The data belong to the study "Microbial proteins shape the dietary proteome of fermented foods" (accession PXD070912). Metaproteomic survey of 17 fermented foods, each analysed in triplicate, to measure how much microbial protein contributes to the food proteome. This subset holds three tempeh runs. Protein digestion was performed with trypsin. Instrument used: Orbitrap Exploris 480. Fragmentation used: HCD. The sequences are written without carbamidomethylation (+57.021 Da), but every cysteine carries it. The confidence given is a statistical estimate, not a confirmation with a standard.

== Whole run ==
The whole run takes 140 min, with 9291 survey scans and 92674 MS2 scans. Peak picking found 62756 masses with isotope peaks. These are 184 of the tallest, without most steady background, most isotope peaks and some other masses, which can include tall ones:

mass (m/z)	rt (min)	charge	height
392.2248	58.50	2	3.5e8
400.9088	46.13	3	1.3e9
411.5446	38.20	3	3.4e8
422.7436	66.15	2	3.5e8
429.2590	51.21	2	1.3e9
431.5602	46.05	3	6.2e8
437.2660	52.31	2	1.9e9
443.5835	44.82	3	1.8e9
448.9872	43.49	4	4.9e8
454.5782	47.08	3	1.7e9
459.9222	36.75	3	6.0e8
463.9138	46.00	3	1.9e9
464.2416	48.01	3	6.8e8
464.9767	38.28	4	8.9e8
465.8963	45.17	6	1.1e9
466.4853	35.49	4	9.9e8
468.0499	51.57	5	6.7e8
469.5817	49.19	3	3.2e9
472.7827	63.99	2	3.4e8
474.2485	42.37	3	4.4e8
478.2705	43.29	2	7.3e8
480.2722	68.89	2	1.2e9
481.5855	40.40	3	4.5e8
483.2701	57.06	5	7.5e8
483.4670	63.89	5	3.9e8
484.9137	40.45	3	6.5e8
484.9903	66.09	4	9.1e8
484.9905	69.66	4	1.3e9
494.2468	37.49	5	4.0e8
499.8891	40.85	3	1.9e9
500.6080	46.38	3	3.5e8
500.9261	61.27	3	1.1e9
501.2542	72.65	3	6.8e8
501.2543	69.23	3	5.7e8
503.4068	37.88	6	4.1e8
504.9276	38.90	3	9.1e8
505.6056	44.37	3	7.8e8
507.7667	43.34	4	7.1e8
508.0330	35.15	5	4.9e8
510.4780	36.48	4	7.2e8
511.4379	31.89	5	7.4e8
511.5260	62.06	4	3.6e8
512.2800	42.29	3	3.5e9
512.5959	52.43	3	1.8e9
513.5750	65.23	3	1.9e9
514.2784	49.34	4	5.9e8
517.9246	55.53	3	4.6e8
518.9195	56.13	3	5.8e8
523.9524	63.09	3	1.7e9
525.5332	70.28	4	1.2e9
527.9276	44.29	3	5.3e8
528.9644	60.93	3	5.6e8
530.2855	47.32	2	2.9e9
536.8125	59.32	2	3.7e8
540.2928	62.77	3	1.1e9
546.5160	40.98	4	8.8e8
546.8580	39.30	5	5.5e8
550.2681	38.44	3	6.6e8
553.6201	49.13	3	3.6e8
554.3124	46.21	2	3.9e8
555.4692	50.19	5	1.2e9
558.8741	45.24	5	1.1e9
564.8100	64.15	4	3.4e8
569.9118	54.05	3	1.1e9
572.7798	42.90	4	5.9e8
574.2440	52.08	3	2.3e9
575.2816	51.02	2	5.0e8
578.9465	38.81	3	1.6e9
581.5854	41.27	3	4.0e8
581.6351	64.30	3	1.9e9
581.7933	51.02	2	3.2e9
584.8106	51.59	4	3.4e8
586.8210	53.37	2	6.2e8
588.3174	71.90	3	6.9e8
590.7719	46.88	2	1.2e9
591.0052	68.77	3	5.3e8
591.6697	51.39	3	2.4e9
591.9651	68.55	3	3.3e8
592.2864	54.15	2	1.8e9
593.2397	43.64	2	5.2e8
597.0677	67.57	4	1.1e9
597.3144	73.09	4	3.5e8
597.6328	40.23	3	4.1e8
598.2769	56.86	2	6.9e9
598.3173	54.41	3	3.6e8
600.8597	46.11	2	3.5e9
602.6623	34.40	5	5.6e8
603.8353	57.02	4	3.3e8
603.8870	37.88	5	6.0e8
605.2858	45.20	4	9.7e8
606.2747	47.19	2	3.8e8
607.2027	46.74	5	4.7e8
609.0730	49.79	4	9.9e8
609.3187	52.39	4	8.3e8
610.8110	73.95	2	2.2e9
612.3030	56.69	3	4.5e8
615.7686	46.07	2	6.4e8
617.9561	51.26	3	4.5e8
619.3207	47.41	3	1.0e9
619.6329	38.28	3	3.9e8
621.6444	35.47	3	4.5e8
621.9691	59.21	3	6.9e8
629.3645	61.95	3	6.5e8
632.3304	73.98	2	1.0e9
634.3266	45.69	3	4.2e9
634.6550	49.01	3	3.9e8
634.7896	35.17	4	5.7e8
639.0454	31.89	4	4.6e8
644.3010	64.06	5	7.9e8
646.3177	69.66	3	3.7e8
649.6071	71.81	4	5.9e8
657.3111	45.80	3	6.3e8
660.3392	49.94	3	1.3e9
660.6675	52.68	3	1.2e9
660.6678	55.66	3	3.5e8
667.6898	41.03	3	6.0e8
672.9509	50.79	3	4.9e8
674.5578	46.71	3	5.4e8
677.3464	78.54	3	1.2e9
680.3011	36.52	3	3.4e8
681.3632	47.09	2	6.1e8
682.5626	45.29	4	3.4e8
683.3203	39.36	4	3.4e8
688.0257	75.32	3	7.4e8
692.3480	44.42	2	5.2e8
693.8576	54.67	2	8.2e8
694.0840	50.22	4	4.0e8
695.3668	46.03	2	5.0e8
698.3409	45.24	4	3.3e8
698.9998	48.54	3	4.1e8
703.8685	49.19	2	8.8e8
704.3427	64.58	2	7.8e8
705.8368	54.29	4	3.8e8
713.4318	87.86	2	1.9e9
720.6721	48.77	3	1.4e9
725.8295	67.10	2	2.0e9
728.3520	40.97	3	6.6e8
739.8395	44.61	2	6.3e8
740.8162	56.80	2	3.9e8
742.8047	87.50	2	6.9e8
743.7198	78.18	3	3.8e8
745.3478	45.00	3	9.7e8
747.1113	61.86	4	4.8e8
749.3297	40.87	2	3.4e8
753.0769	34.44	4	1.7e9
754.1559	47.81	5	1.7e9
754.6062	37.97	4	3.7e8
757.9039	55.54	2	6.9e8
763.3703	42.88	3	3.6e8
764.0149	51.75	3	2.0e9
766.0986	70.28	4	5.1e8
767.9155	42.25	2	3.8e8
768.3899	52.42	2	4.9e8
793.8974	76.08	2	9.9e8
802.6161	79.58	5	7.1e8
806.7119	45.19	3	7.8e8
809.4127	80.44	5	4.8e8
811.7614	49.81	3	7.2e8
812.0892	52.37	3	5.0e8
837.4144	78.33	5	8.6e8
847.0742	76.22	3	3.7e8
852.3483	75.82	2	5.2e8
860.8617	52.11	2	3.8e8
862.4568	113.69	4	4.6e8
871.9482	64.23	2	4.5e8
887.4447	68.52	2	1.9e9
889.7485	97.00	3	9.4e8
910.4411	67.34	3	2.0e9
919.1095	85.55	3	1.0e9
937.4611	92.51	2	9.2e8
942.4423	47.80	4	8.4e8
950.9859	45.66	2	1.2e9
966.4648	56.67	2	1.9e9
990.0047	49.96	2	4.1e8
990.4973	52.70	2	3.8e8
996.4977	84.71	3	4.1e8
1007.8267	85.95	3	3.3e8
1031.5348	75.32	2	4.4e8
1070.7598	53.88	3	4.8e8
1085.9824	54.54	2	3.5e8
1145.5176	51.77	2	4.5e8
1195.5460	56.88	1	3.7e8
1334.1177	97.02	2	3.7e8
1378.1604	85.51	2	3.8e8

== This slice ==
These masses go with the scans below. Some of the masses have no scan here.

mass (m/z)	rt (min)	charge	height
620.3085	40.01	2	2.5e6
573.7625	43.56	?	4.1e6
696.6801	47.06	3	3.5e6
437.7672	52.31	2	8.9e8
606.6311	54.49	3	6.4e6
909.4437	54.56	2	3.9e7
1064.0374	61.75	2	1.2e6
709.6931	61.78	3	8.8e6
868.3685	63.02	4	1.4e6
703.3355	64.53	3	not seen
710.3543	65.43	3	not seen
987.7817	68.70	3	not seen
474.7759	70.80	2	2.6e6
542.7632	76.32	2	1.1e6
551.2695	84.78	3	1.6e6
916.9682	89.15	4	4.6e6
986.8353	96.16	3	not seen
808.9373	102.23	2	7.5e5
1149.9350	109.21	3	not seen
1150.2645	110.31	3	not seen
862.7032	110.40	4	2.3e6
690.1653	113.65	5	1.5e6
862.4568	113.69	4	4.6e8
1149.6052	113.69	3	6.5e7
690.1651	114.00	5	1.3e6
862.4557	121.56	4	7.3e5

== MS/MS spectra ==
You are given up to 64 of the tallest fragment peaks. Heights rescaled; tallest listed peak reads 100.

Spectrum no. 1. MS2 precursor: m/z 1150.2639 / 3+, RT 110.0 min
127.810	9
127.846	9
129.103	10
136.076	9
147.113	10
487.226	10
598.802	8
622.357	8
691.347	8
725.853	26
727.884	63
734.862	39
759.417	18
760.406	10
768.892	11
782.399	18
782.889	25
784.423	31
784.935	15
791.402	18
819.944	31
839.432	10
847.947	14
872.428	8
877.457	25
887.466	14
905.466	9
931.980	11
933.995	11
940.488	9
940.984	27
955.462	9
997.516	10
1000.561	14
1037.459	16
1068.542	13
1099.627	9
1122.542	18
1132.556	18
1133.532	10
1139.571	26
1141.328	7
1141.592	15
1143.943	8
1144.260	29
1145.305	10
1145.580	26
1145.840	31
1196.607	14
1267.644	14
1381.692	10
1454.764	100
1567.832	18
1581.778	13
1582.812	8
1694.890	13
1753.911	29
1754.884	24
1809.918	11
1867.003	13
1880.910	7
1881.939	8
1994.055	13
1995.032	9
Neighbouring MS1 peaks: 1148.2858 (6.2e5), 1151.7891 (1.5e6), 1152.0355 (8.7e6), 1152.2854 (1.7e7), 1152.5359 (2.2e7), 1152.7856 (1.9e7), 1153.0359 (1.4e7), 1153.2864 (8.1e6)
ID: TNDRPSIGNLAGANSLLN[+0.9840]ALPEEVIQHTFNLK isolated at M+1
Confidence in the match: 0.90
Fragment assignments:
ion	m/z
y12	1454.764
y12(2+)	727.884
b15(2+)	734.862
y14(2+)	819.944
y13(2+)	784.423
precursor-17(3+)	1144.260
y15	1753.911
b19(2+)	940.984
b15-18(2+)	725.853
b11	1139.571
y15(2+)	877.457
b16-17(2+)	782.889
y13	1567.832
b16(2+)	791.402
b16-18(2+)	782.399
y6	759.417
b11-17	1122.542
y8	1000.561
b13	1267.644
y7	887.466
b12	1196.607
b17(2+)	847.947
b20	1994.055
b10	1068.542
b16	1581.778
y16	1867.003
b17	1694.890
b18	1809.918
y16(2+)	933.995
b19-18(2+)	931.980
y1	147.113
b20(2+)	997.516
b14	1381.692
b17-17(2+)	839.432
y1-18	129.103
b4	487.226
b9	955.462
y9	1099.627
b18(2+)	905.466
y5	622.357
precursor-18(3+)	1143.943
b14(2+)	691.347
b12(2+)	598.802

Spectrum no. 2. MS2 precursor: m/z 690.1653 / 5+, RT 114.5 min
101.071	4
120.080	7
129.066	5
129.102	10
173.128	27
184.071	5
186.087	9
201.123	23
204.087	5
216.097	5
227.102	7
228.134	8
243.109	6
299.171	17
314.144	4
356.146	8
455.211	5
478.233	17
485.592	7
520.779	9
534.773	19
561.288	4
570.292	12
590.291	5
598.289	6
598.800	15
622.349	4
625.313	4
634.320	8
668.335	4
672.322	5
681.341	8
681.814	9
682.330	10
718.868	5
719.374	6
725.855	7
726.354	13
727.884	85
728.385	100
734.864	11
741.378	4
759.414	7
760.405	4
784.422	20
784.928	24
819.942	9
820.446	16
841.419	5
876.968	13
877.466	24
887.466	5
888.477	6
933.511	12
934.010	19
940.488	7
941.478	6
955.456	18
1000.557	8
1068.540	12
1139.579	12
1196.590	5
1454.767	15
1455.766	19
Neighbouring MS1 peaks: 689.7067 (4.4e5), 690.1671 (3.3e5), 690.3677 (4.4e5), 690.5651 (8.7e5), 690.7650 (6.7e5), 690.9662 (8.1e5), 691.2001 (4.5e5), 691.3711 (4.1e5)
ID: TNDRPSIGNLAGANSLLNALPEEVIQHTFNLK
Confidence in the match: 0.99
Fragment assignments:
ion	m/z
y12(2+) isotope	728.385
y12(2+)	727.884
internal SI-28	173.128
y13(2+) isotope	784.928
y15(2+) isotope	877.466
internal SI	201.123
y13(2+)	784.422
b10(2+)	534.773
y12 isotope	1455.766
y16(2+) isotope	934.010
b9	955.456
internal NLA	299.171
b9(2+)	478.233
y14(2+) isotope	820.446
b12(2+)	598.800
y12	1454.767
y15(2+)	876.968
b15-17(2+)	726.354
b11	1139.579
b11(2+)	570.292
b10	1068.540
y16(2+)	933.511
b15(2+)	734.864
b14-18(2+)	682.330
y1-18	129.102
y14(2+)	819.942
internal AN	186.087
internal PEE	356.146
internal NL	228.134
b13(2+)	634.320
y8	1000.557
y12(3+)	485.592
y6	759.414
immonium F	120.080
b15-18(2+)	725.855
b19(2+)	940.488
internal PE	227.102
y12-17(2+)	719.374
y25(3+)	888.477
internal GAN	243.109
internal PEEV	455.211
y7	887.466
y12-18(2+)	718.868
b12-17(2+)	590.291
internal AG	129.066
b2	216.097
b8	841.419
b12	1196.590
immonium Q	101.071
internal AGAN	314.144
y5	622.349
b13-18(2+)	625.313
b11-18(2+)	561.288

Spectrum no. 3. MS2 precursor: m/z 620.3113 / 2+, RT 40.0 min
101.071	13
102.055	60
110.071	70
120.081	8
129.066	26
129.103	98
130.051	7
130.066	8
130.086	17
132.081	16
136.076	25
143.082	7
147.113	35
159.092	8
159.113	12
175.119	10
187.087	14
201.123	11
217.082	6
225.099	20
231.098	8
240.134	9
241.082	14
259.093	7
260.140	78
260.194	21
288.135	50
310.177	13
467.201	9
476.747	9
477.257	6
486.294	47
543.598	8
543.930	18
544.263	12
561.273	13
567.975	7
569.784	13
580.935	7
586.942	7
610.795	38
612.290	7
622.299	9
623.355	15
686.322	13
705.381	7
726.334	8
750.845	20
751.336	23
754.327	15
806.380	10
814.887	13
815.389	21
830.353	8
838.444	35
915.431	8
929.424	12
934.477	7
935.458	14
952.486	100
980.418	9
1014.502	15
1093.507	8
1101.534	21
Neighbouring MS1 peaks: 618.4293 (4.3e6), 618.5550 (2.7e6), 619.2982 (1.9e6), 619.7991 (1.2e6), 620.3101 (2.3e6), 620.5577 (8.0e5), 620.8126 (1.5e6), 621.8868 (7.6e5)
ID: TWNSQHPELK
Confidence in the match: 0.99
Fragment assignments:
ion	m/z
y8	952.486
y1-18	129.103
a2	260.140
immonium H	110.071
immonium E	102.055
b2	288.135
y4	486.294
y1	147.113
y7	838.444
y2	260.194
y1-17	130.086
y5	623.355
b6	754.327
y8-17	935.458
immonium Q	101.071
y9(2+)	569.784
y9-17(2+)	561.273
b8	980.418
internal NSQH	467.201
y8(2+)	476.747
immonium W	159.092
a6	726.334
b9	1093.507
y8-18	934.477

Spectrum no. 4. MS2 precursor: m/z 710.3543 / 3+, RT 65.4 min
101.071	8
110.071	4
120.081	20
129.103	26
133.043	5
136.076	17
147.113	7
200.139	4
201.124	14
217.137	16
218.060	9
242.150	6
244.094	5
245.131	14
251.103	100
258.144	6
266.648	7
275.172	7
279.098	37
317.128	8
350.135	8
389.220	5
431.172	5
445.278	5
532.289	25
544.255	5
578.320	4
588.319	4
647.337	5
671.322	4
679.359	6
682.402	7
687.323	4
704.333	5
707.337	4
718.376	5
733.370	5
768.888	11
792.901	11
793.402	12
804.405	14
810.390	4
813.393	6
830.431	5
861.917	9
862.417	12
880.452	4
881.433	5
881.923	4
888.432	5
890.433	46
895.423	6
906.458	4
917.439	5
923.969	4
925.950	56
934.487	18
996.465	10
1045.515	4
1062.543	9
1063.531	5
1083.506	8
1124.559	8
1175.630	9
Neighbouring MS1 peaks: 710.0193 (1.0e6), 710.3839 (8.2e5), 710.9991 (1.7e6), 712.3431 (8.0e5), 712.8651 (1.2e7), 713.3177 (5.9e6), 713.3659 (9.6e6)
ID: CGVNIPYKISTSTN[+0.9840]CATIK isolated at M+1
Confidence in the match: 0.80
Fragment assignments:
ion	m/z
y1-18	129.103
immonium Y	136.076
y14(2+) isotope	793.402
y14(2+)	792.901
y9	996.465
b2	218.060
b3	317.128
y10	1083.506
y1	147.113
y8	895.423
b4	431.172
a1	133.043
b5	544.255
y16(2+)	906.458
y6	707.337

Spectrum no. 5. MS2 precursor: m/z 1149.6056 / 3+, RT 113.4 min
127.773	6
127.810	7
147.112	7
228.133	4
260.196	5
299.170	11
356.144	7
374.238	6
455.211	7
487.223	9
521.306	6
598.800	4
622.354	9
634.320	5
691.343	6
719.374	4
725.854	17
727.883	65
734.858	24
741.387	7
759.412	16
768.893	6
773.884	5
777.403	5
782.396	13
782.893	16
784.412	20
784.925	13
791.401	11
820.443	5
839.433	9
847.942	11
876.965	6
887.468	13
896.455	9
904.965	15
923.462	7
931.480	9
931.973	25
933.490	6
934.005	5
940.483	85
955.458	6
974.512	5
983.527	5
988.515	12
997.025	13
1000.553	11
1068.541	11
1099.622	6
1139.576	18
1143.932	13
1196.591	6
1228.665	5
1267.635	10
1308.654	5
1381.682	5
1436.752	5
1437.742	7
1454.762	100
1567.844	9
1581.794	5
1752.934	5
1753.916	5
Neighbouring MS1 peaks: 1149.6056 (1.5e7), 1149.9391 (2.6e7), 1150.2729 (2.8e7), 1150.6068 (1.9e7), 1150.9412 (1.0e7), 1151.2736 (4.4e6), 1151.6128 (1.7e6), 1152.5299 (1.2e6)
The same neutral mass as scan 2, at another charge. Shared peaks include scan 2's b19(2+), y5, y6, y7, y8, y12, y12(2+) and y15(2+).
ID: TNDRPSIGNLAGANSLLNALPEEVIQHTFNLK
Confidence in the match: 0.99
Fragment assignments:
ion	m/z
y12	1454.762
b19(2+)	940.483
y12(2+)	727.883
b19-17(2+)	931.973
b15(2+)	734.858
b11	1139.576
b15-18(2+)	725.854
b16-17(2+)	782.893
y6	759.412
b18(2+)	904.965
y7	887.468
b20(2+)	997.025
precursor-17(3+)	1143.932
b16-18(2+)	782.396
b20-17(2+)	988.515
b16(2+)	791.401
b17(2+)	847.942
y8	1000.553
internal NLA	299.170
b10	1068.541
b13	1267.635
y13	1567.844
b19-18(2+)	931.480
y5	622.354
b18-17(2+)	896.455
b17-17(2+)	839.433
b4	487.223
internal PEE	356.144
y12-17	1437.742
y1	147.112
internal PEEV	455.211
y3	374.238
y4	521.306
b14(2+)	691.343
y9	1099.622
b12	1196.591
y15(2+)	876.965
b9	955.458
y15	1752.934
b16	1581.794
b13(2+)	634.320
y2	260.196
y12-18	1436.752
y10	1228.665
b14	1381.682
y8-17	983.527
b12(2+)	598.800
y12-17(2+)	719.374
internal NL	228.133

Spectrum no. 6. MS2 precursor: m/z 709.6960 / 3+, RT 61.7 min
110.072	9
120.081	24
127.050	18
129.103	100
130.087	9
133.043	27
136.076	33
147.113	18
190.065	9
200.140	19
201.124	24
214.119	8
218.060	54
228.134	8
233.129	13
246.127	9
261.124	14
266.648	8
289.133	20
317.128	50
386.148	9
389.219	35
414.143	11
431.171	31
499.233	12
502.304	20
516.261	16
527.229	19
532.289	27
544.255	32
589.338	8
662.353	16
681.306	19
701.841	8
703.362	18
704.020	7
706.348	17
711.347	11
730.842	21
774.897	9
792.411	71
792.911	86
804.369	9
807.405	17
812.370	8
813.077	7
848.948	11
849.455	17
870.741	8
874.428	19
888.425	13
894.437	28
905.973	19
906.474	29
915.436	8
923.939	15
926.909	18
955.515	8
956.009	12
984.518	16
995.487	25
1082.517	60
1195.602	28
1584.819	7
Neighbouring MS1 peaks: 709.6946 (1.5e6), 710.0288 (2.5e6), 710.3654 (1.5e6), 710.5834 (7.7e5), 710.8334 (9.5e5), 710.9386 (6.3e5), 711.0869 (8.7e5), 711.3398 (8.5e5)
ID: CGVNIPYKISTSTNCATIK
Confidence in the match: 0.99
Fragment assignments:
ion	m/z
y1-18	129.103
y14(2+) isotope	792.911
y14(2+)	792.411
y10	1082.517
b2	218.060
b3	317.128
internal PYK	389.219
immonium Y	136.076
b5	544.255
b4	431.171
y16(2+) isotope	906.474
y11	1195.602
y8	894.437
a1	133.043
y9	995.487
internal IS	201.124
internal IPYK	502.304
a3	289.133
b5-17	527.229
y16(2+)	905.973
internal NI-28	200.140
y1	147.113
y15(2+) isotope	849.455
y7	807.405
y12(2+)	662.353
a5	516.261
internal PY	261.124
internal PY-28	233.129
y17(2+) isotope	956.009
y15(2+)	848.948
b4-17	414.143
y1-17	130.087
a2	190.065
b7	804.369
b8-17	915.436
y17(2+)	955.515
internal PYKIS	589.338
internal VN	214.119
internal NI	228.134
precursor-17(3+)	704.020

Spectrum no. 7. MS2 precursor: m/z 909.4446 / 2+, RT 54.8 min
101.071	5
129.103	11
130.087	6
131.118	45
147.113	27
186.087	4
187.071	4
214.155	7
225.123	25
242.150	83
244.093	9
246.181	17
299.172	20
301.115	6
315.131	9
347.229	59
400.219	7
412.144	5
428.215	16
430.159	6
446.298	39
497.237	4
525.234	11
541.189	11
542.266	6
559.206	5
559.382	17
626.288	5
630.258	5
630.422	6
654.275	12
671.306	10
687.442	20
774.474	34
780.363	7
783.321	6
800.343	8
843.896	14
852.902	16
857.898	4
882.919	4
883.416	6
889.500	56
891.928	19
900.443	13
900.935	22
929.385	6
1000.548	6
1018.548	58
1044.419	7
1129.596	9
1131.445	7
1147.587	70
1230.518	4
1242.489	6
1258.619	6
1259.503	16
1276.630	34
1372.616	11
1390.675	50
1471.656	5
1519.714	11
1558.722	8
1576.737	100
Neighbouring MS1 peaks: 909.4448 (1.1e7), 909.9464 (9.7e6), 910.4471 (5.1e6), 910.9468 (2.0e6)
ID: LQGENEEEDSGAIVTVK
Confidence in the match: 0.99
Fragment assignments:
ion	m/z
y15	1576.737
b2	242.150
y11	1147.587
y3	347.229
y10	1018.548
y9	889.500
y13	1390.675
y4	446.298
y12	1276.630
y8	774.474
y1	147.113
b2-17	225.123
precursor-17(2+)	900.935
y7	687.442
b3	299.172
y2	246.181
y5	559.382
y16(2+)	852.902
b4	428.215
b12	1259.503
y16-18(2+)	843.896
precursor-18(2+)	900.443
b6-17	654.275
b5-17	525.234
y1-18	129.103
y14	1519.714
b6	671.306
internal EN	244.093
internal QGE	315.131
y15-18	1558.722
b7	800.343
b9	1044.419
a2	214.155
a4	400.219
b10	1131.445
y15-17(2+)	780.363
internal GENE	430.159
y12-18	1258.619
b8	929.385
y6	630.422
b7-17	783.321
y1-17	130.087
internal GEN	301.115
b12-17	1242.489
b14	1471.656
immonium Q	101.071
internal QG	186.087
internal GE	187.071

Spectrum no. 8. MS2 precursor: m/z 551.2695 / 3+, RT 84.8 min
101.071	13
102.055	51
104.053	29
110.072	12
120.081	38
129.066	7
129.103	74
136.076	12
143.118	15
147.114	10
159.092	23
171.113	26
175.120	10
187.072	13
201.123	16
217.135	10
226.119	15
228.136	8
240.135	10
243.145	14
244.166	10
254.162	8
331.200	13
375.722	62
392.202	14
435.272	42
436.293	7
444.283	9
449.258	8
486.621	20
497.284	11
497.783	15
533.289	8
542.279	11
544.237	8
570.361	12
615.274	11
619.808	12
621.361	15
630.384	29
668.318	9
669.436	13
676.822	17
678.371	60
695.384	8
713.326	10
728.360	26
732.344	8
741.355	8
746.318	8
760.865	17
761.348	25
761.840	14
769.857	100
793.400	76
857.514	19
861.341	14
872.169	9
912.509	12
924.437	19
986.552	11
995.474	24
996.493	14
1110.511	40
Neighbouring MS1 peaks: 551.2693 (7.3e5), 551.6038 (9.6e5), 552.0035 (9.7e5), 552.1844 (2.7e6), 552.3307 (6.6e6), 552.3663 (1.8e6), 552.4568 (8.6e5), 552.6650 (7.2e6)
ID: IGENKDAMDGWFRL
Confidence in the match: 0.99
Fragment assignments:
ion	m/z
y13(2+)	769.857
y6	793.400
y5	678.371
immonium E	102.055
y3	435.272
y9	1110.511
immonium F	120.081
immonium M	104.053
b7	728.360
b2	171.113
y13-17(2+)	761.348
y8	995.474
immonium W	159.092
y7	924.437
y11(2+)	676.822
b13(2+)	760.865
a2	143.118
y4	621.361
internal NK	243.145
internal GE	187.072
y10(2+)	619.808
y11-17(2+)	668.318
y12(2+)	741.355
y12-18(2+)	732.344

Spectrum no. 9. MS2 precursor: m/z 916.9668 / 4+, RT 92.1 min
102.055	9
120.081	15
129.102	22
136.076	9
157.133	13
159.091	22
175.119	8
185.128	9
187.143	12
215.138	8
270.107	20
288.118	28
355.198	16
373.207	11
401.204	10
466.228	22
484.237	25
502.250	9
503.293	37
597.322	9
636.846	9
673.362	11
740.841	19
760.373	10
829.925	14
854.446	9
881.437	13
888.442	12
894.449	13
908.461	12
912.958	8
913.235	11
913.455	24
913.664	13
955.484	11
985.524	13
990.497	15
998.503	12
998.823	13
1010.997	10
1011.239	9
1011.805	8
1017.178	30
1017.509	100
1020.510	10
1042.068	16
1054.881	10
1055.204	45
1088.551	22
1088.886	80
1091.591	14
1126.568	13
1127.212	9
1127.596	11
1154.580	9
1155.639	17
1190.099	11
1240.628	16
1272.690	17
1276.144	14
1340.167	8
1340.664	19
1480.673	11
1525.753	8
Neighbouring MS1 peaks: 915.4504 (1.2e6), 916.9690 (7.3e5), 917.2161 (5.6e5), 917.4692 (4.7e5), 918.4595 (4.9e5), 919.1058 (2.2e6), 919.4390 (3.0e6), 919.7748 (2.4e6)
ID: ESAITIGEALEATAQTVGHKPVDQ[+0.9840]SDASAIQAAEVR
Confidence in the match: 0.70
Other contenders: ESAITIGEALEATAQ[+0.9840]TVGHKPVDQSDASAIQAAEVR (prob. 0.05)
The site of the modification is ambiguous.
Fragment assignments, taking the likeliest candidate:
ion	m/z
y30(3+)	1017.509
y32(3+)	1088.886
y31(3+)	1055.204
b3	288.118
b5-18	484.237
b3-18	270.107
y26(2+)	1340.664
y24(2+)	1240.628
y19(2+)	990.497
y25(2+)	1276.144
internal AI-28	157.133
y33(3+)	1126.568
b10	985.524
y29(3+)	998.503
internal IT-28	187.143
a4	373.207
y28(3+)	955.484
y6	673.362
y23(2+)	1190.099
b4	401.204
a1	102.055
b6-18	597.322
y22(2+)	1154.580
b5	502.250
internal AI	185.128
internal IT	215.138
y1	175.119
y30(2+)	1525.753

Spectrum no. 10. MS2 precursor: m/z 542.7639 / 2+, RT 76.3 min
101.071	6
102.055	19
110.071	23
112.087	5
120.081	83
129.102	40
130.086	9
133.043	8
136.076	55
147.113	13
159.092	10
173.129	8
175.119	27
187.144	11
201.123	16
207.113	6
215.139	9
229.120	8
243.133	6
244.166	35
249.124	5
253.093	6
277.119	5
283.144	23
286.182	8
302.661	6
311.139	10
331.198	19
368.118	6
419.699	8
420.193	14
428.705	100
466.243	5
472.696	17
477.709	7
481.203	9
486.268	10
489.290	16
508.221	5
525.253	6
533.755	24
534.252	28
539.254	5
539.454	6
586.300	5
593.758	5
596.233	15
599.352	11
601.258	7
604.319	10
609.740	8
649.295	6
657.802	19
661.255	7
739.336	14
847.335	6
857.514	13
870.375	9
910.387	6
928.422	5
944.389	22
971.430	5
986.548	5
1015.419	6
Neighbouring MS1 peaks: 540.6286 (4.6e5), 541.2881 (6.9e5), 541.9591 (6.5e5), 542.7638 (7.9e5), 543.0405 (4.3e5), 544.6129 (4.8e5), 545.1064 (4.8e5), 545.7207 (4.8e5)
ID: IDHDDGTRR
Confidence in the match: 0.95
Fragment assignments:
ion	m/z
y7(2+)	428.705
precursor-17(2+)	534.252
y1	175.119
precursor-18(2+)	533.755
immonium H	110.071
a2	201.123
y4	489.290
b5	596.233
y7-17(2+)	420.193
y5	604.319
b4	481.203
y7-18(2+)	419.699
b2	229.120
y8-17(2+)	477.709
internal DHD	368.118
y5(2+)	302.661
b8	910.387
immonium R-17	112.087
y8	971.430
y5-18	586.300

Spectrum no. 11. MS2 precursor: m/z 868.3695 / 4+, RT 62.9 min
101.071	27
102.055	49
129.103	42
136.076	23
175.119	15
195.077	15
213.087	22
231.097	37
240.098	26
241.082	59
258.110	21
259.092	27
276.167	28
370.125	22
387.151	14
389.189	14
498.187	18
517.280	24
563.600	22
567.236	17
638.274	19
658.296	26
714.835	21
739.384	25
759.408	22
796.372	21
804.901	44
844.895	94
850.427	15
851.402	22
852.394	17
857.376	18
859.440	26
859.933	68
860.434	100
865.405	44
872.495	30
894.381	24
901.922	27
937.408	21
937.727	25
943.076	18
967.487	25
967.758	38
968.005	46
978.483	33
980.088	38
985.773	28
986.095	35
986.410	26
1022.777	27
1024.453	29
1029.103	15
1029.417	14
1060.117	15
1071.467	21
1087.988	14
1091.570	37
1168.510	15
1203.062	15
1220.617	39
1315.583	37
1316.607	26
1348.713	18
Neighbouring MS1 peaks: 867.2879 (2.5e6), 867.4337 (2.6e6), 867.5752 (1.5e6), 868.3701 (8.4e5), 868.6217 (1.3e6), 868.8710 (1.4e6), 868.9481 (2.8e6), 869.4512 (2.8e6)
ID: EEEQQEQHEEQDENPYIFEEDKDFETR
Confidence in the match: 0.99
Fragment assignments:
ion	m/z
y13(2+)	844.895
b2-18	241.082
a1	102.055
a2	231.097
y10	1315.583
y2	276.167
y23(3+)	985.773
b2	259.092
y14(2+)	901.922
immonium Q	101.071
y10(2+)	658.296
immonium Y	136.076
y13(3+)	563.600
b3-18	370.125
y11(2+)	714.835
y12(2+)	796.372
y25(3+)	1071.467
b4-18	498.187
y20(3+)	857.376
y22(3+)	943.076
y1	175.119
y9	1168.510
y17(2+)	1087.988
internal EEQ	387.151
Apparently also in the isolation window: KMEKELINLATMCR, 2+, precursor 868.95. Ions: b3 389.189, b4 517.280, y4 567.236, y5 638.274, b6 759.408, y7 865.405, b7 872.495, y8 978.483, y9 1091.570, y10 1220.617, y11 1348.713

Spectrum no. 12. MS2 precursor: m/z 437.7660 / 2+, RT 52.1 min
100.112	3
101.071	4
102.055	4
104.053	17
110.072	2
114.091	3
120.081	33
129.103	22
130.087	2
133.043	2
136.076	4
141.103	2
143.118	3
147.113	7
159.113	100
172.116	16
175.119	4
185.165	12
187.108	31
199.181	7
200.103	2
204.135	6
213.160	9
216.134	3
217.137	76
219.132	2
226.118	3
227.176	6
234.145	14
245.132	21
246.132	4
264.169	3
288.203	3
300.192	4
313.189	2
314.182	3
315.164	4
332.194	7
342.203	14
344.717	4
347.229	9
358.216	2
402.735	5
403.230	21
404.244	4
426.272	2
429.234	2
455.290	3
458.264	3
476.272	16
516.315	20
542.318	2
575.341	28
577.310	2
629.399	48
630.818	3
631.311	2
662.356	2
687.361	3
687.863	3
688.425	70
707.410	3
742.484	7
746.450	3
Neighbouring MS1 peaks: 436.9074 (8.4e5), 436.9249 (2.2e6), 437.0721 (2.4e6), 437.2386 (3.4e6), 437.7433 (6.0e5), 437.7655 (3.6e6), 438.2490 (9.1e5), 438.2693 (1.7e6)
ID: SVIVEISK
Confidence in the match: 0.98
Fragment assignments:
ion	m/z
a2	159.113
y6	688.425
b2	187.108
y5	575.341
y1-18	129.103
y4	476.272
internal IVE	342.203
y2	234.145
y3	347.229
y1	147.113
y6(2+)	344.717
immonium E	102.055
b3	300.192
internal IVEI	455.290
y4-18	458.264
y2-18	216.134
y1-17	130.087
internal VEIS	429.234

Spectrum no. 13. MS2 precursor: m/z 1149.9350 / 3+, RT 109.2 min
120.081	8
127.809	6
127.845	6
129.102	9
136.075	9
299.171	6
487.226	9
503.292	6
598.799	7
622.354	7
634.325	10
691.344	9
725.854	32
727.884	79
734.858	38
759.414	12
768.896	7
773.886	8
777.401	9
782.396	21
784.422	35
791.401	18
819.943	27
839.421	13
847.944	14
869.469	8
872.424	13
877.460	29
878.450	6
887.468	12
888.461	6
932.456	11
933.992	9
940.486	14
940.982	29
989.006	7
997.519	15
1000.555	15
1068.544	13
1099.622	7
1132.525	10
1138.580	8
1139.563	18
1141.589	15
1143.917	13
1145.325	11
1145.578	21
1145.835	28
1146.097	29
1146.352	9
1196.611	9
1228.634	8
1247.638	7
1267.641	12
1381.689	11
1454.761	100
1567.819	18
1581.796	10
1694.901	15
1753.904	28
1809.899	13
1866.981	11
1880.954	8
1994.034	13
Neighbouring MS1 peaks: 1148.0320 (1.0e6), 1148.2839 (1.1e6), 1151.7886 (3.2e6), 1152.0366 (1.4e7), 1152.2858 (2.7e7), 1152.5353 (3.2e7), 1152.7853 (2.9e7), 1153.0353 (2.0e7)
Compared with scan 5, this peptide measures about 0.99 Da heavier. The peaks in common include scan 5's y5, y6, y7, y8, y9, y12, y12(2+) and y13. Moved by the same mass, divided by the ion's charge: scan 5's b19(2+) to 940.982, b20(2+) to 997.519, y15 to 1753.904, y15(2+) to 877.460.
ID: TNDRPSIGNLAGANSLLN[+0.9840]ALPEEVIQHTFNLK
Confidence in the match: 0.99
Fragment assignments:
ion	m/z
y12	1454.761
y12(2+)	727.884
b15(2+)	734.858
y13(2+)	784.422
b15-18(2+)	725.854
y15(2+)	877.460
b19(2+)	940.982
y21-18(2+)	1146.097
y15	1753.904
y14(2+)	819.943
b16-18(2+)	782.396
b11	1139.563
b16(2+)	791.401
y13	1567.819
y8	1000.555
b20(2+)	997.519
b17	1694.901
b17(2+)	847.944
b17-17(2+)	839.421
b18	1809.899
precursor-18(3+)	1143.917
b10	1068.544
b20	1994.034
y6	759.414
b13	1267.641
y7	887.468
y16	1866.981
b19-17(2+)	932.456
b14	1381.689
b13(2+)	634.325
b16	1581.796
b12	1196.611
y16(2+)	933.992
y1-18	129.102
b4	487.226
b14(2+)	691.344
y7-18	869.469
b19	1880.954
immonium F	120.081
y5	622.354
b20-17(2+)	989.006
b12(2+)	598.799
y9	1099.622
internal NLA	299.171

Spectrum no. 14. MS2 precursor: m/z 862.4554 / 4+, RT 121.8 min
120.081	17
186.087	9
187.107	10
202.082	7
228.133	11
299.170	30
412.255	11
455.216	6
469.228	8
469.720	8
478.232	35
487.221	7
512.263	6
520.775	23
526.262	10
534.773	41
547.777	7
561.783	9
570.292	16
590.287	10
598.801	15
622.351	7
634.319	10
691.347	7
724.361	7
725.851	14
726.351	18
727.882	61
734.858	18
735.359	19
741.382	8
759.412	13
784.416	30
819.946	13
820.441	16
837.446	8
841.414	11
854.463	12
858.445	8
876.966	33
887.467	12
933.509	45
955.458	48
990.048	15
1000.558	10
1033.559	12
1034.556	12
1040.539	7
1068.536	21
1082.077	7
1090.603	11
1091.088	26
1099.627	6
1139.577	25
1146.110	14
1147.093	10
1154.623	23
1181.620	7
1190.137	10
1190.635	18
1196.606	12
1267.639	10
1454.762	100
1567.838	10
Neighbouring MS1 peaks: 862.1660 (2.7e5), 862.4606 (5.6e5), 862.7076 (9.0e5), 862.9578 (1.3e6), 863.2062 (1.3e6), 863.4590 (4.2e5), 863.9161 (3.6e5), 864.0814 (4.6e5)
The same neutral mass as scan 2, at another charge, but 7 min later. The peaks in common include that scan's y7, y8, y12, y12(2+), y13(2+), y14(2+), y15(2+) and y16(2+).
ID: TNDRPSIGNLAGANSLLNALPEEVIQHTFNLK
Confidence in the match: 0.99
Fragment assignments:
ion	m/z
y12	1454.762
y12(2+)	727.882
b9	955.458
y16(2+)	933.509
b10(2+)	534.773
b9(2+)	478.232
y15(2+)	876.966
y13(2+)	784.416
internal NLA	299.170
b11	1139.577
y21(2+)	1154.623
b10	1068.536
b15(2+) isotope	735.359
b15(2+)	734.858
b15-17(2+)	726.351
y22(2+) isotope	1190.635
immonium F	120.081
y14(2+) isotope	820.441
b11(2+)	570.292
y17(2+)	990.048
b12(2+)	598.801
b15-18(2+)	725.851
y21-17(2+)	1146.110
y14(2+)	819.946
y6	759.412
y7	887.467
b12	1196.606
y18(2+)	1033.559
internal LLNA	412.255
y19(2+)	1090.603
internal NL	228.133
b8	841.414
b10-17(2+)	526.262
y13	1567.838
b13(2+)	634.319
y8	1000.558
b13	1267.639
b12-17(2+)	590.287
y22(2+)	1190.137
b11-17(2+)	561.783
internal AN	186.087
b9-18(2+)	469.228
b9-17(2+)	469.720
internal NS	202.082
y5	622.351
y19-17(2+)	1082.077
b4	487.221
a10	1040.539
y22-17(2+)	1181.620
b14(2+)	691.347
y9	1099.627

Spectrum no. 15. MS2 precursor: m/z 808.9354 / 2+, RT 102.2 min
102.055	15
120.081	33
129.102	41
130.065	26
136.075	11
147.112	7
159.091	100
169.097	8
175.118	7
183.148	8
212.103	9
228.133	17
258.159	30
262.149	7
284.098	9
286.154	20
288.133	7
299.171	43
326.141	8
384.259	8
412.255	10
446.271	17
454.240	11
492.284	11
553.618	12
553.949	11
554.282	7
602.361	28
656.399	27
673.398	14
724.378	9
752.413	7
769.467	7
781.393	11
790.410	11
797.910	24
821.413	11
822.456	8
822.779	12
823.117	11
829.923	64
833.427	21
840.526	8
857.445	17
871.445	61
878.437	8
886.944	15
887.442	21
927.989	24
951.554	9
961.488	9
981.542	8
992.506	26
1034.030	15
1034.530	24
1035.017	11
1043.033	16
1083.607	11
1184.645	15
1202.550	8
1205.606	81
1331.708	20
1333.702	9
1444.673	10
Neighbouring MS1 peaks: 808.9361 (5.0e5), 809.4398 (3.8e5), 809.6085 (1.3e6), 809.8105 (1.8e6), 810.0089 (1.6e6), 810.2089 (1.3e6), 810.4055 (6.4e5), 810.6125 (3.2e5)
ID: WVFTDQALPADLIK
Confidence in the match: 0.99
Fragment assignments:
ion	m/z
immonium W	159.091
y1-18	129.102
immonium F	120.081
a2	258.159
y6	656.399
b2	286.154
y12	1331.708
y11	1184.645
y10	1083.607
y8-17(2+)	412.255
b8	961.488
y9-17	951.554
y8	840.526
y1	147.112
y7	769.467

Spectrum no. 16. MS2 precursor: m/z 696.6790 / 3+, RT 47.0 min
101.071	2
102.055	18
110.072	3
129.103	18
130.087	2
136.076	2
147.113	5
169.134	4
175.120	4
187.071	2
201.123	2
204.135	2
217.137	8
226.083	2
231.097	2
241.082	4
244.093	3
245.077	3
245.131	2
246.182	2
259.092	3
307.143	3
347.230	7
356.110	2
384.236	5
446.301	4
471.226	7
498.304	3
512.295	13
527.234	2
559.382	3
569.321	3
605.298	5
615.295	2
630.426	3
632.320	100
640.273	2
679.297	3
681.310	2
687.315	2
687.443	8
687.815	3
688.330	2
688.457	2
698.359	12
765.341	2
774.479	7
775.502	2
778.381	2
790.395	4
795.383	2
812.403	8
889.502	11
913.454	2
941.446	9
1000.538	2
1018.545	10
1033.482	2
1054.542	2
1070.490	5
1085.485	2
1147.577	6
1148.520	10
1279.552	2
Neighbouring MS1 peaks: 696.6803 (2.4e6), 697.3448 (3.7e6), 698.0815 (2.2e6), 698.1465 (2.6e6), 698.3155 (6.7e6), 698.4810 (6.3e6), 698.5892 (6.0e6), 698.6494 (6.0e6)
Relative to scan 7, this peptide measures about 270.14 Da heavier. The peaks in common include scan 7's y4, y5, y6, y7, y8, y9, y10 and y11. Moved by the same mass: scan 7's b2 to 512.295 (b4 here), b3 to 569.321 (b5 here), b4 to 698.359 (b6 here), b6 to 941.446 (b8 here), b7 to 1070.490 (b9 here).
ID: RNLQGENEEEDSGAIVTVK
Confidence in the match: 0.99
Fragment assignments:
ion	m/z
immonium E	102.055
y1-18	129.103
b4	512.295
b6	698.359
y9	889.502
y10	1018.545
b8	941.446
b7	812.403
y7	687.443
y8	774.479
b8(2+)	471.226
y3	347.230
y11	1147.577
y1	147.113
b9	1070.490
b3	384.236
y4	446.301
y5	559.382
b5	569.321
y6	630.426
immonium Q	101.071
y1-17	130.087
y10-18	1000.538
y2	246.182
b9-17(2+)	527.234
a8	913.454
b7-17	795.383

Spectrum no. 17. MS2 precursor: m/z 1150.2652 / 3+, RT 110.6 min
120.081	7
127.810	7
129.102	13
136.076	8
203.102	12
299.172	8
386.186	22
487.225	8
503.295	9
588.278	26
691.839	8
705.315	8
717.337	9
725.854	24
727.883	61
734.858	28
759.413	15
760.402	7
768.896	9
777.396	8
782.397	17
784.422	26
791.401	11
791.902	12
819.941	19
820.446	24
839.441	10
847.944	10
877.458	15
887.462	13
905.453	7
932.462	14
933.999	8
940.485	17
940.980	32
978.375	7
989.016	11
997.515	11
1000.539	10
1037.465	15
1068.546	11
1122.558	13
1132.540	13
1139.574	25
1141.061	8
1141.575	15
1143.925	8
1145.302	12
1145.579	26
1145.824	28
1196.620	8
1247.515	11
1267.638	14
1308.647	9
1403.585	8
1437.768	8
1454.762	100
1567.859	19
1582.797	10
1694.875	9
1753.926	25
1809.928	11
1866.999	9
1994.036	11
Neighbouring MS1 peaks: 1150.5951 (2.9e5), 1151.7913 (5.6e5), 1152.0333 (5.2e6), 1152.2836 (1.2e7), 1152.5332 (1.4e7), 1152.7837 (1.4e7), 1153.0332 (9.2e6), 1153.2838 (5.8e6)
ID: TNDRPSIGNLAGANSLLN[+0.9840]ALPEEVIQHTFNLK isolated at M+1
Confidence in the match: 0.90
Fragment assignments:
ion	m/z
y12	1454.762
y12(2+)	727.883
b19(2+)	940.980
b15(2+)	734.858
y13(2+)	784.422
b11	1139.574
y15	1753.926
y14(2+) isotope	820.446
b15-18(2+)	725.854
y13	1567.859
y14(2+)	819.941
b16-18(2+)	782.397
y15(2+)	877.458
y6	759.413
b19-17(2+)	932.462
b13	1267.638
y7	887.462
y1-18	129.102
b11-17	1122.558
b16(2+) isotope	791.902
b18	1809.928
b10	1068.546
b20-17(2+)	989.016
b16(2+)	791.401
b20	1994.036
b20(2+)	997.515
b17(2+)	847.944
y8	1000.539
b17-17(2+)	839.441
y16	1866.999
y4-18	503.295
b17	1694.875
b4	487.225
y16(2+)	933.999
precursor-18(3+)	1143.925
b12	1196.620
internal NLA	299.172
immonium F	120.081
b18(2+)	905.453

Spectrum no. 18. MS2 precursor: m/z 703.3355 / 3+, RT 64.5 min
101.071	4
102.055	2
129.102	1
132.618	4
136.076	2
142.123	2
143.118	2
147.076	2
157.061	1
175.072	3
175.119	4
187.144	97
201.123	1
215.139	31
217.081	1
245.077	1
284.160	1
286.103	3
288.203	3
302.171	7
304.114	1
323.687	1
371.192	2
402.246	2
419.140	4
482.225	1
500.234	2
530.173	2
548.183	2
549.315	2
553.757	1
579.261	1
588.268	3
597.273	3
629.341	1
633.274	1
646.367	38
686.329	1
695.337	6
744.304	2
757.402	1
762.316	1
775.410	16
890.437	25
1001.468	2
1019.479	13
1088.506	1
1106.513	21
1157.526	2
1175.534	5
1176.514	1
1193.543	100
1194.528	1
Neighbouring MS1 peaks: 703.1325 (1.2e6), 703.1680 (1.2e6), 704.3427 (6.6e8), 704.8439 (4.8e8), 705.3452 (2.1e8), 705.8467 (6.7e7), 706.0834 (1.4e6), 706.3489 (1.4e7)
ID: M[+15.9949]DTKPTEISSGKMFGGYNK isolated at M+1
Confidence in the match: 0.40
Fragment assignments:
ion	m/z
b10	1106.513
b9	1019.479
y11	1175.534
y11(2+)	588.268
y11-18	1157.526
immonium E	102.055
immonium Y	136.076
y9	1001.468
y11-18(2+)	579.261
y10	1088.506
y1-18	129.102
b10(2+)	553.757

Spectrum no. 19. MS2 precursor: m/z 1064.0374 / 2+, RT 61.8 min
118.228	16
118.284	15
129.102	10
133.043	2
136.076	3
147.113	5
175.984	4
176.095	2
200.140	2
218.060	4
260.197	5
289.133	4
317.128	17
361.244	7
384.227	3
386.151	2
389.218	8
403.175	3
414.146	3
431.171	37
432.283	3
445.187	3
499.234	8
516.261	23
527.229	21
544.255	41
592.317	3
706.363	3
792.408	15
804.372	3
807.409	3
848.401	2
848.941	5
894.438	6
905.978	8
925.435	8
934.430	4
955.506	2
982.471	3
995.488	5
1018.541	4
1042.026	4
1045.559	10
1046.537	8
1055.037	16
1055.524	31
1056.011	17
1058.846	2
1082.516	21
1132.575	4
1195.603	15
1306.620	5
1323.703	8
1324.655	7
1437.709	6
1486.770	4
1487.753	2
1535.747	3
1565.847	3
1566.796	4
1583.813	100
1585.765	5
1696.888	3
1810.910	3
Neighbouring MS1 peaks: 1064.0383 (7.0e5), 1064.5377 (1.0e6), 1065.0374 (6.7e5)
The same neutral mass as scan 6, at another charge and at about the same time. Recurring here: that scan's y8, y9, y10, y11, y14(2+), y15(2+), y16(2+) and y17(2+).
ID: CGVNIPYKISTSTNCATIK
Confidence in the match: 0.99
Fragment assignments:
ion	m/z
y14	1583.813
b5	544.255
b4	431.171
precursor-17(2+)	1055.524
a5	516.261
b5-17	527.229
y10	1082.516
b3	317.128
precursor-18(2+)	1055.037
y11	1195.603
y14(2+)	792.408
y1-18	129.102
b9	1045.559
y16(2+)	905.978
y12	1323.703
b17-18(2+)	925.435
internal PYK	389.218
y3	361.244
y8	894.438
y9	995.488
y1	147.113
y15(2+)	848.941
y2	260.197
y14-17	1566.796
y13	1486.770
b17(2+)	934.430
b2	218.060
a3	289.133
b10	1132.575
y6	706.363
a4	403.175
internal GVNI	384.227
b7	804.372
y15	1696.888
y5	592.317
y7	807.409
b4-17	414.146
y16	1810.910
b14	1535.747
y4	432.283
b18-17(2+)	982.471
immonium Y	136.076
b15(2+)	848.401
a1	133.043
y17(2+)	955.506

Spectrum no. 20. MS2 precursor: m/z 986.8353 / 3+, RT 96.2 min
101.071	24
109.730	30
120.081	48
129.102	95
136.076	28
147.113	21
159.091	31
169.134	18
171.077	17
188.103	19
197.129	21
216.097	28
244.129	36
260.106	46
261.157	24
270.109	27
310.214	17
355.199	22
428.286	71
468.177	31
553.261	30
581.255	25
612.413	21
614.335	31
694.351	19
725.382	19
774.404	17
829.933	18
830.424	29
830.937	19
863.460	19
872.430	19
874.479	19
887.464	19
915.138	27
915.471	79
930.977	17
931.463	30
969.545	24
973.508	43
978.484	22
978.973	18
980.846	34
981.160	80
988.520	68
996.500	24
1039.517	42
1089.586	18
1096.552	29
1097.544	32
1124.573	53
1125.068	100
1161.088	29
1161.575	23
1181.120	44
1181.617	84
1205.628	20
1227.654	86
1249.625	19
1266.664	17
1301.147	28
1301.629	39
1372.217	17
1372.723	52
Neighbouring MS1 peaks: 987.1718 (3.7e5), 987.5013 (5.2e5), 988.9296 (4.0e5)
ID: QSPDGILGLSFSEDATIPEKEAAVIENK
Confidence in the match: 0.90
Fragment assignments:
ion	m/z
y21(2+) isotope	1125.068
y1-18	129.102
y11	1227.654
y22(2+) isotope	1181.617
precursor-17(3+)	981.160
y26(3+) isotope	915.471
y21(2+)	1124.573
y26(2+) isotope	1372.723
immonium F	120.081
y22(2+)	1181.120
y19(2+)	1039.517
y2-17	244.129
precursor-18(3+)	980.846
b5-17	468.177
y11(2+)	614.335
b2	216.097
y26(3+)	915.138
internal PDG	270.109
b6-17	581.255
a1	101.071
y2	261.157
internal PEK	355.199
y1	147.113
a2	188.103
b9-18	863.460
b7-17	694.351
y26(2+)	1372.217

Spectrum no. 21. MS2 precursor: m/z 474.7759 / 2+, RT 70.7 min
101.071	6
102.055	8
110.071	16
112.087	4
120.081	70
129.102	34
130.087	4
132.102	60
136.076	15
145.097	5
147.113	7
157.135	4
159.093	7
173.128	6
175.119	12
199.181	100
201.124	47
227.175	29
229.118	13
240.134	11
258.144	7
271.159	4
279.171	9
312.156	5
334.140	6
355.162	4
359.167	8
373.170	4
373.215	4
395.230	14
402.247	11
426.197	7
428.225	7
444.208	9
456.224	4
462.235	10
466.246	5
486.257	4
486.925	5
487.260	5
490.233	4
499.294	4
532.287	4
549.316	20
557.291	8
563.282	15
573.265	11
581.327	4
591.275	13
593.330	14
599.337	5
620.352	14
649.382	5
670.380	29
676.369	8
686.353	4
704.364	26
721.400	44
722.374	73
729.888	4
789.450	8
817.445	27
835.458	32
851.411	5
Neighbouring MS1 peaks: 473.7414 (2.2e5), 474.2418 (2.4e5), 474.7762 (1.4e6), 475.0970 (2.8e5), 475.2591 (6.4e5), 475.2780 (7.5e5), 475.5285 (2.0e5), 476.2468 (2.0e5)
ID: LLEKDAFL
Confidence in the match: 0.90
Fragment assignments:
ion	m/z
a2	199.181
y6	722.374
immonium F	120.081
y1	132.102
y7	835.458
b6	670.380
b2	227.175
b7	817.445
y6-18	704.364
y5	593.330
internal EK-18	240.134
internal KDAF	462.235
internal EKDA	444.208
y2	279.171
immonium E	102.055
a7	789.450
internal EK	258.144
internal DAF	334.140
b5	599.337
internal LEKD	486.257
internal EKD	373.170
b5-18	581.327
internal EKD-18	355.162

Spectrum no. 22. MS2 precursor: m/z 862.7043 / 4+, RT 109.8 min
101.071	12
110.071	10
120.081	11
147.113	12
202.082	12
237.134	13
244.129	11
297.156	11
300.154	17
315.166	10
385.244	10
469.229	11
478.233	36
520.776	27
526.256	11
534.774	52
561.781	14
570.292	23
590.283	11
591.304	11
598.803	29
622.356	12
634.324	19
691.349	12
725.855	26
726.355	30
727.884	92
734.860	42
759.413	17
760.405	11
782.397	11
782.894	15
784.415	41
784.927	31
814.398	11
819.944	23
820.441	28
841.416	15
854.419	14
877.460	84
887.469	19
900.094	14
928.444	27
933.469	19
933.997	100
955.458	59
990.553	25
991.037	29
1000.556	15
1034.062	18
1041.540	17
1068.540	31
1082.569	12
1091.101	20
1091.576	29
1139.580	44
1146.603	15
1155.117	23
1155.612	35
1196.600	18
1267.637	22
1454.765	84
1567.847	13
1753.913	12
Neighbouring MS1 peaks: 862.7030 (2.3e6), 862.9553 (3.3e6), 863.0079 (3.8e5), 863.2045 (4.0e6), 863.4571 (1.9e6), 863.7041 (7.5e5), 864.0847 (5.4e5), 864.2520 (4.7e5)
Same neutral mass as scan 13, at another charge. Recurring here: that scan's y8, y12, y12(2+), y13, y14(2+), y15, y15(2+) and y16(2+).
ID: TNDRPSIGNLAGANSLLN[+0.9840]ALPEEVIQHTFNLK
Confidence in the match: 0.95
Fragment assignments:
ion	m/z
y16(2+)	933.997
y12(2+)	727.884
y15(2+)	877.460
y12	1454.765
b9	955.458
b10(2+)	534.774
b11	1139.580
b15(2+)	734.860
b9(2+)	478.233
y21(2+) isotope	1155.612
b10	1068.540
b15-18(2+) isotope	726.355
b12(2+)	598.803
y14(2+) isotope	820.441
b15-18(2+)	725.855
y17(2+)	990.553
b11(2+)	570.292
y14(2+)	819.944
y21(2+)	1155.117
b13	1267.637
b13(2+)	634.324
y7	887.469
y18(2+)	1034.062
b12	1196.600
internal LN[+0.9840]A	300.154
y6	759.413
b16-17(2+)	782.894
y8	1000.556
y21-17(2+)	1146.603
b8	841.416
b11-17(2+)	561.781
y13	1567.847
y1	147.113
internal NS	202.082
b14(2+)	691.349
y15	1753.913
y5	622.356
immonium Q	101.071
y19-17(2+)	1082.569
internal NSL-18	297.156
b9-18(2+)	469.229
b10-17(2+)	526.256
immonium F	120.081
b16-18(2+)	782.397
immonium H	110.071
internal NSL	315.166

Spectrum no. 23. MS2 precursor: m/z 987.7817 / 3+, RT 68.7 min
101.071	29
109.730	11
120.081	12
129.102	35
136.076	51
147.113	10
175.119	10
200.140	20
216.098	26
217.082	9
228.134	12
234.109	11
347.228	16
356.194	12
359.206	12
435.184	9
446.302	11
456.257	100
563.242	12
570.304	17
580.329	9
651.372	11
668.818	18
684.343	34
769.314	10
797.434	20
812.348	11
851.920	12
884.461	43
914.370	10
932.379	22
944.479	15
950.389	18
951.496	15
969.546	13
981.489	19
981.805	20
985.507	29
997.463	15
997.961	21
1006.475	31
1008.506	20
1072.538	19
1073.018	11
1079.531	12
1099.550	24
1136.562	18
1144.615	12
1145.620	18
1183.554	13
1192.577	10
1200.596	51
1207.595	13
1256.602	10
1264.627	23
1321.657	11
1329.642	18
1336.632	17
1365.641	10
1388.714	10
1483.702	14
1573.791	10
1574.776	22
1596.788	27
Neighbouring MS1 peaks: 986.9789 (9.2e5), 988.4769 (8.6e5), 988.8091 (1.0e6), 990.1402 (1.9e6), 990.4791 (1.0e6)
ID: YSYGTSYGAPYGTTYETNTSINNPPSR
Confidence in the match: 0.90
Fragment assignments:
ion	m/z
y4	456.257
y11	1200.596
immonium Y	136.076
y8	884.461
y6	684.343
y18(2+)	1006.475
y9	985.507
internal TN	216.098
y10	1099.550
b9-18	932.379
y18-17(2+)	997.961
internal IN-28	200.140
y7	797.434
b9	950.389
y12	1329.642
y5	570.304
y18-18(2+)	997.463
y3	359.206
internal IN	228.134
y1	175.119

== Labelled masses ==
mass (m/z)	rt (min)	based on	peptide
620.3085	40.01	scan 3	TWNSQHPELK
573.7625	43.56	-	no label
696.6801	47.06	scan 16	RNLQGENEEEDSGAIVTVK
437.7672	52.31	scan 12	SVIVEISK
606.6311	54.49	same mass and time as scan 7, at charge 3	LQGENEEEDSGAIVTVK
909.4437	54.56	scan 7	LQGENEEEDSGAIVTVK
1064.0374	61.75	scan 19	CGVNIPYKISTSTNCATIK
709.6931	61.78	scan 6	CGVNIPYKISTSTNCATIK
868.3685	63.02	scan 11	EEEQQEQHEEQDENPYIFEEDKDFETR
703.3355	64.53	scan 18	M[+15.9949]DTKPTEISSGKMFGGYNK isolated at M+1 (only a guess)
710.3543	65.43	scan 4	CGVNIPYKISTSTN[+0.9840]CATIK isolated at M+1 (uncertain)
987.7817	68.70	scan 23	YSYGTSYGAPYGTTYETNTSINNPPSR
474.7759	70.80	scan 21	LLEKDAFL
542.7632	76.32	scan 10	IDHDDGTRR
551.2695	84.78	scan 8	IGENKDAMDGWFRL
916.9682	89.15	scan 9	ESAITIGEALEATAQTVGHKPVDQ[+0.9840]SDASAIQAAEVR (uncertain)
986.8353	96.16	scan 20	QSPDGILGLSFSEDATIPEKEAAVIENK
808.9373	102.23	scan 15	WVFTDQALPADLIK
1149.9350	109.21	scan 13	TNDRPSIGNLAGANSLLN[+0.9840]ALPEEVIQHTFNLK
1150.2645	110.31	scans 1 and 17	TNDRPSIGNLAGANSLLN[+0.9840]ALPEEVIQHTFNLK isolated at M+1
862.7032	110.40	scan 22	TNDRPSIGNLAGANSLLN[+0.9840]ALPEEVIQHTFNLK
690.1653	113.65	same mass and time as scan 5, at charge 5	TNDRPSIGNLAGANSLLNALPEEVIQHTFNLK
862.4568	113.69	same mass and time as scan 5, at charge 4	TNDRPSIGNLAGANSLLNALPEEVIQHTFNLK
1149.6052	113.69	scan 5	TNDRPSIGNLAGANSLLNALPEEVIQHTFNLK
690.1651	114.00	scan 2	TNDRPSIGNLAGANSLLNALPEEVIQHTFNLK
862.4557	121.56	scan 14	TNDRPSIGNLAGANSLLNALPEEVIQHTFNLK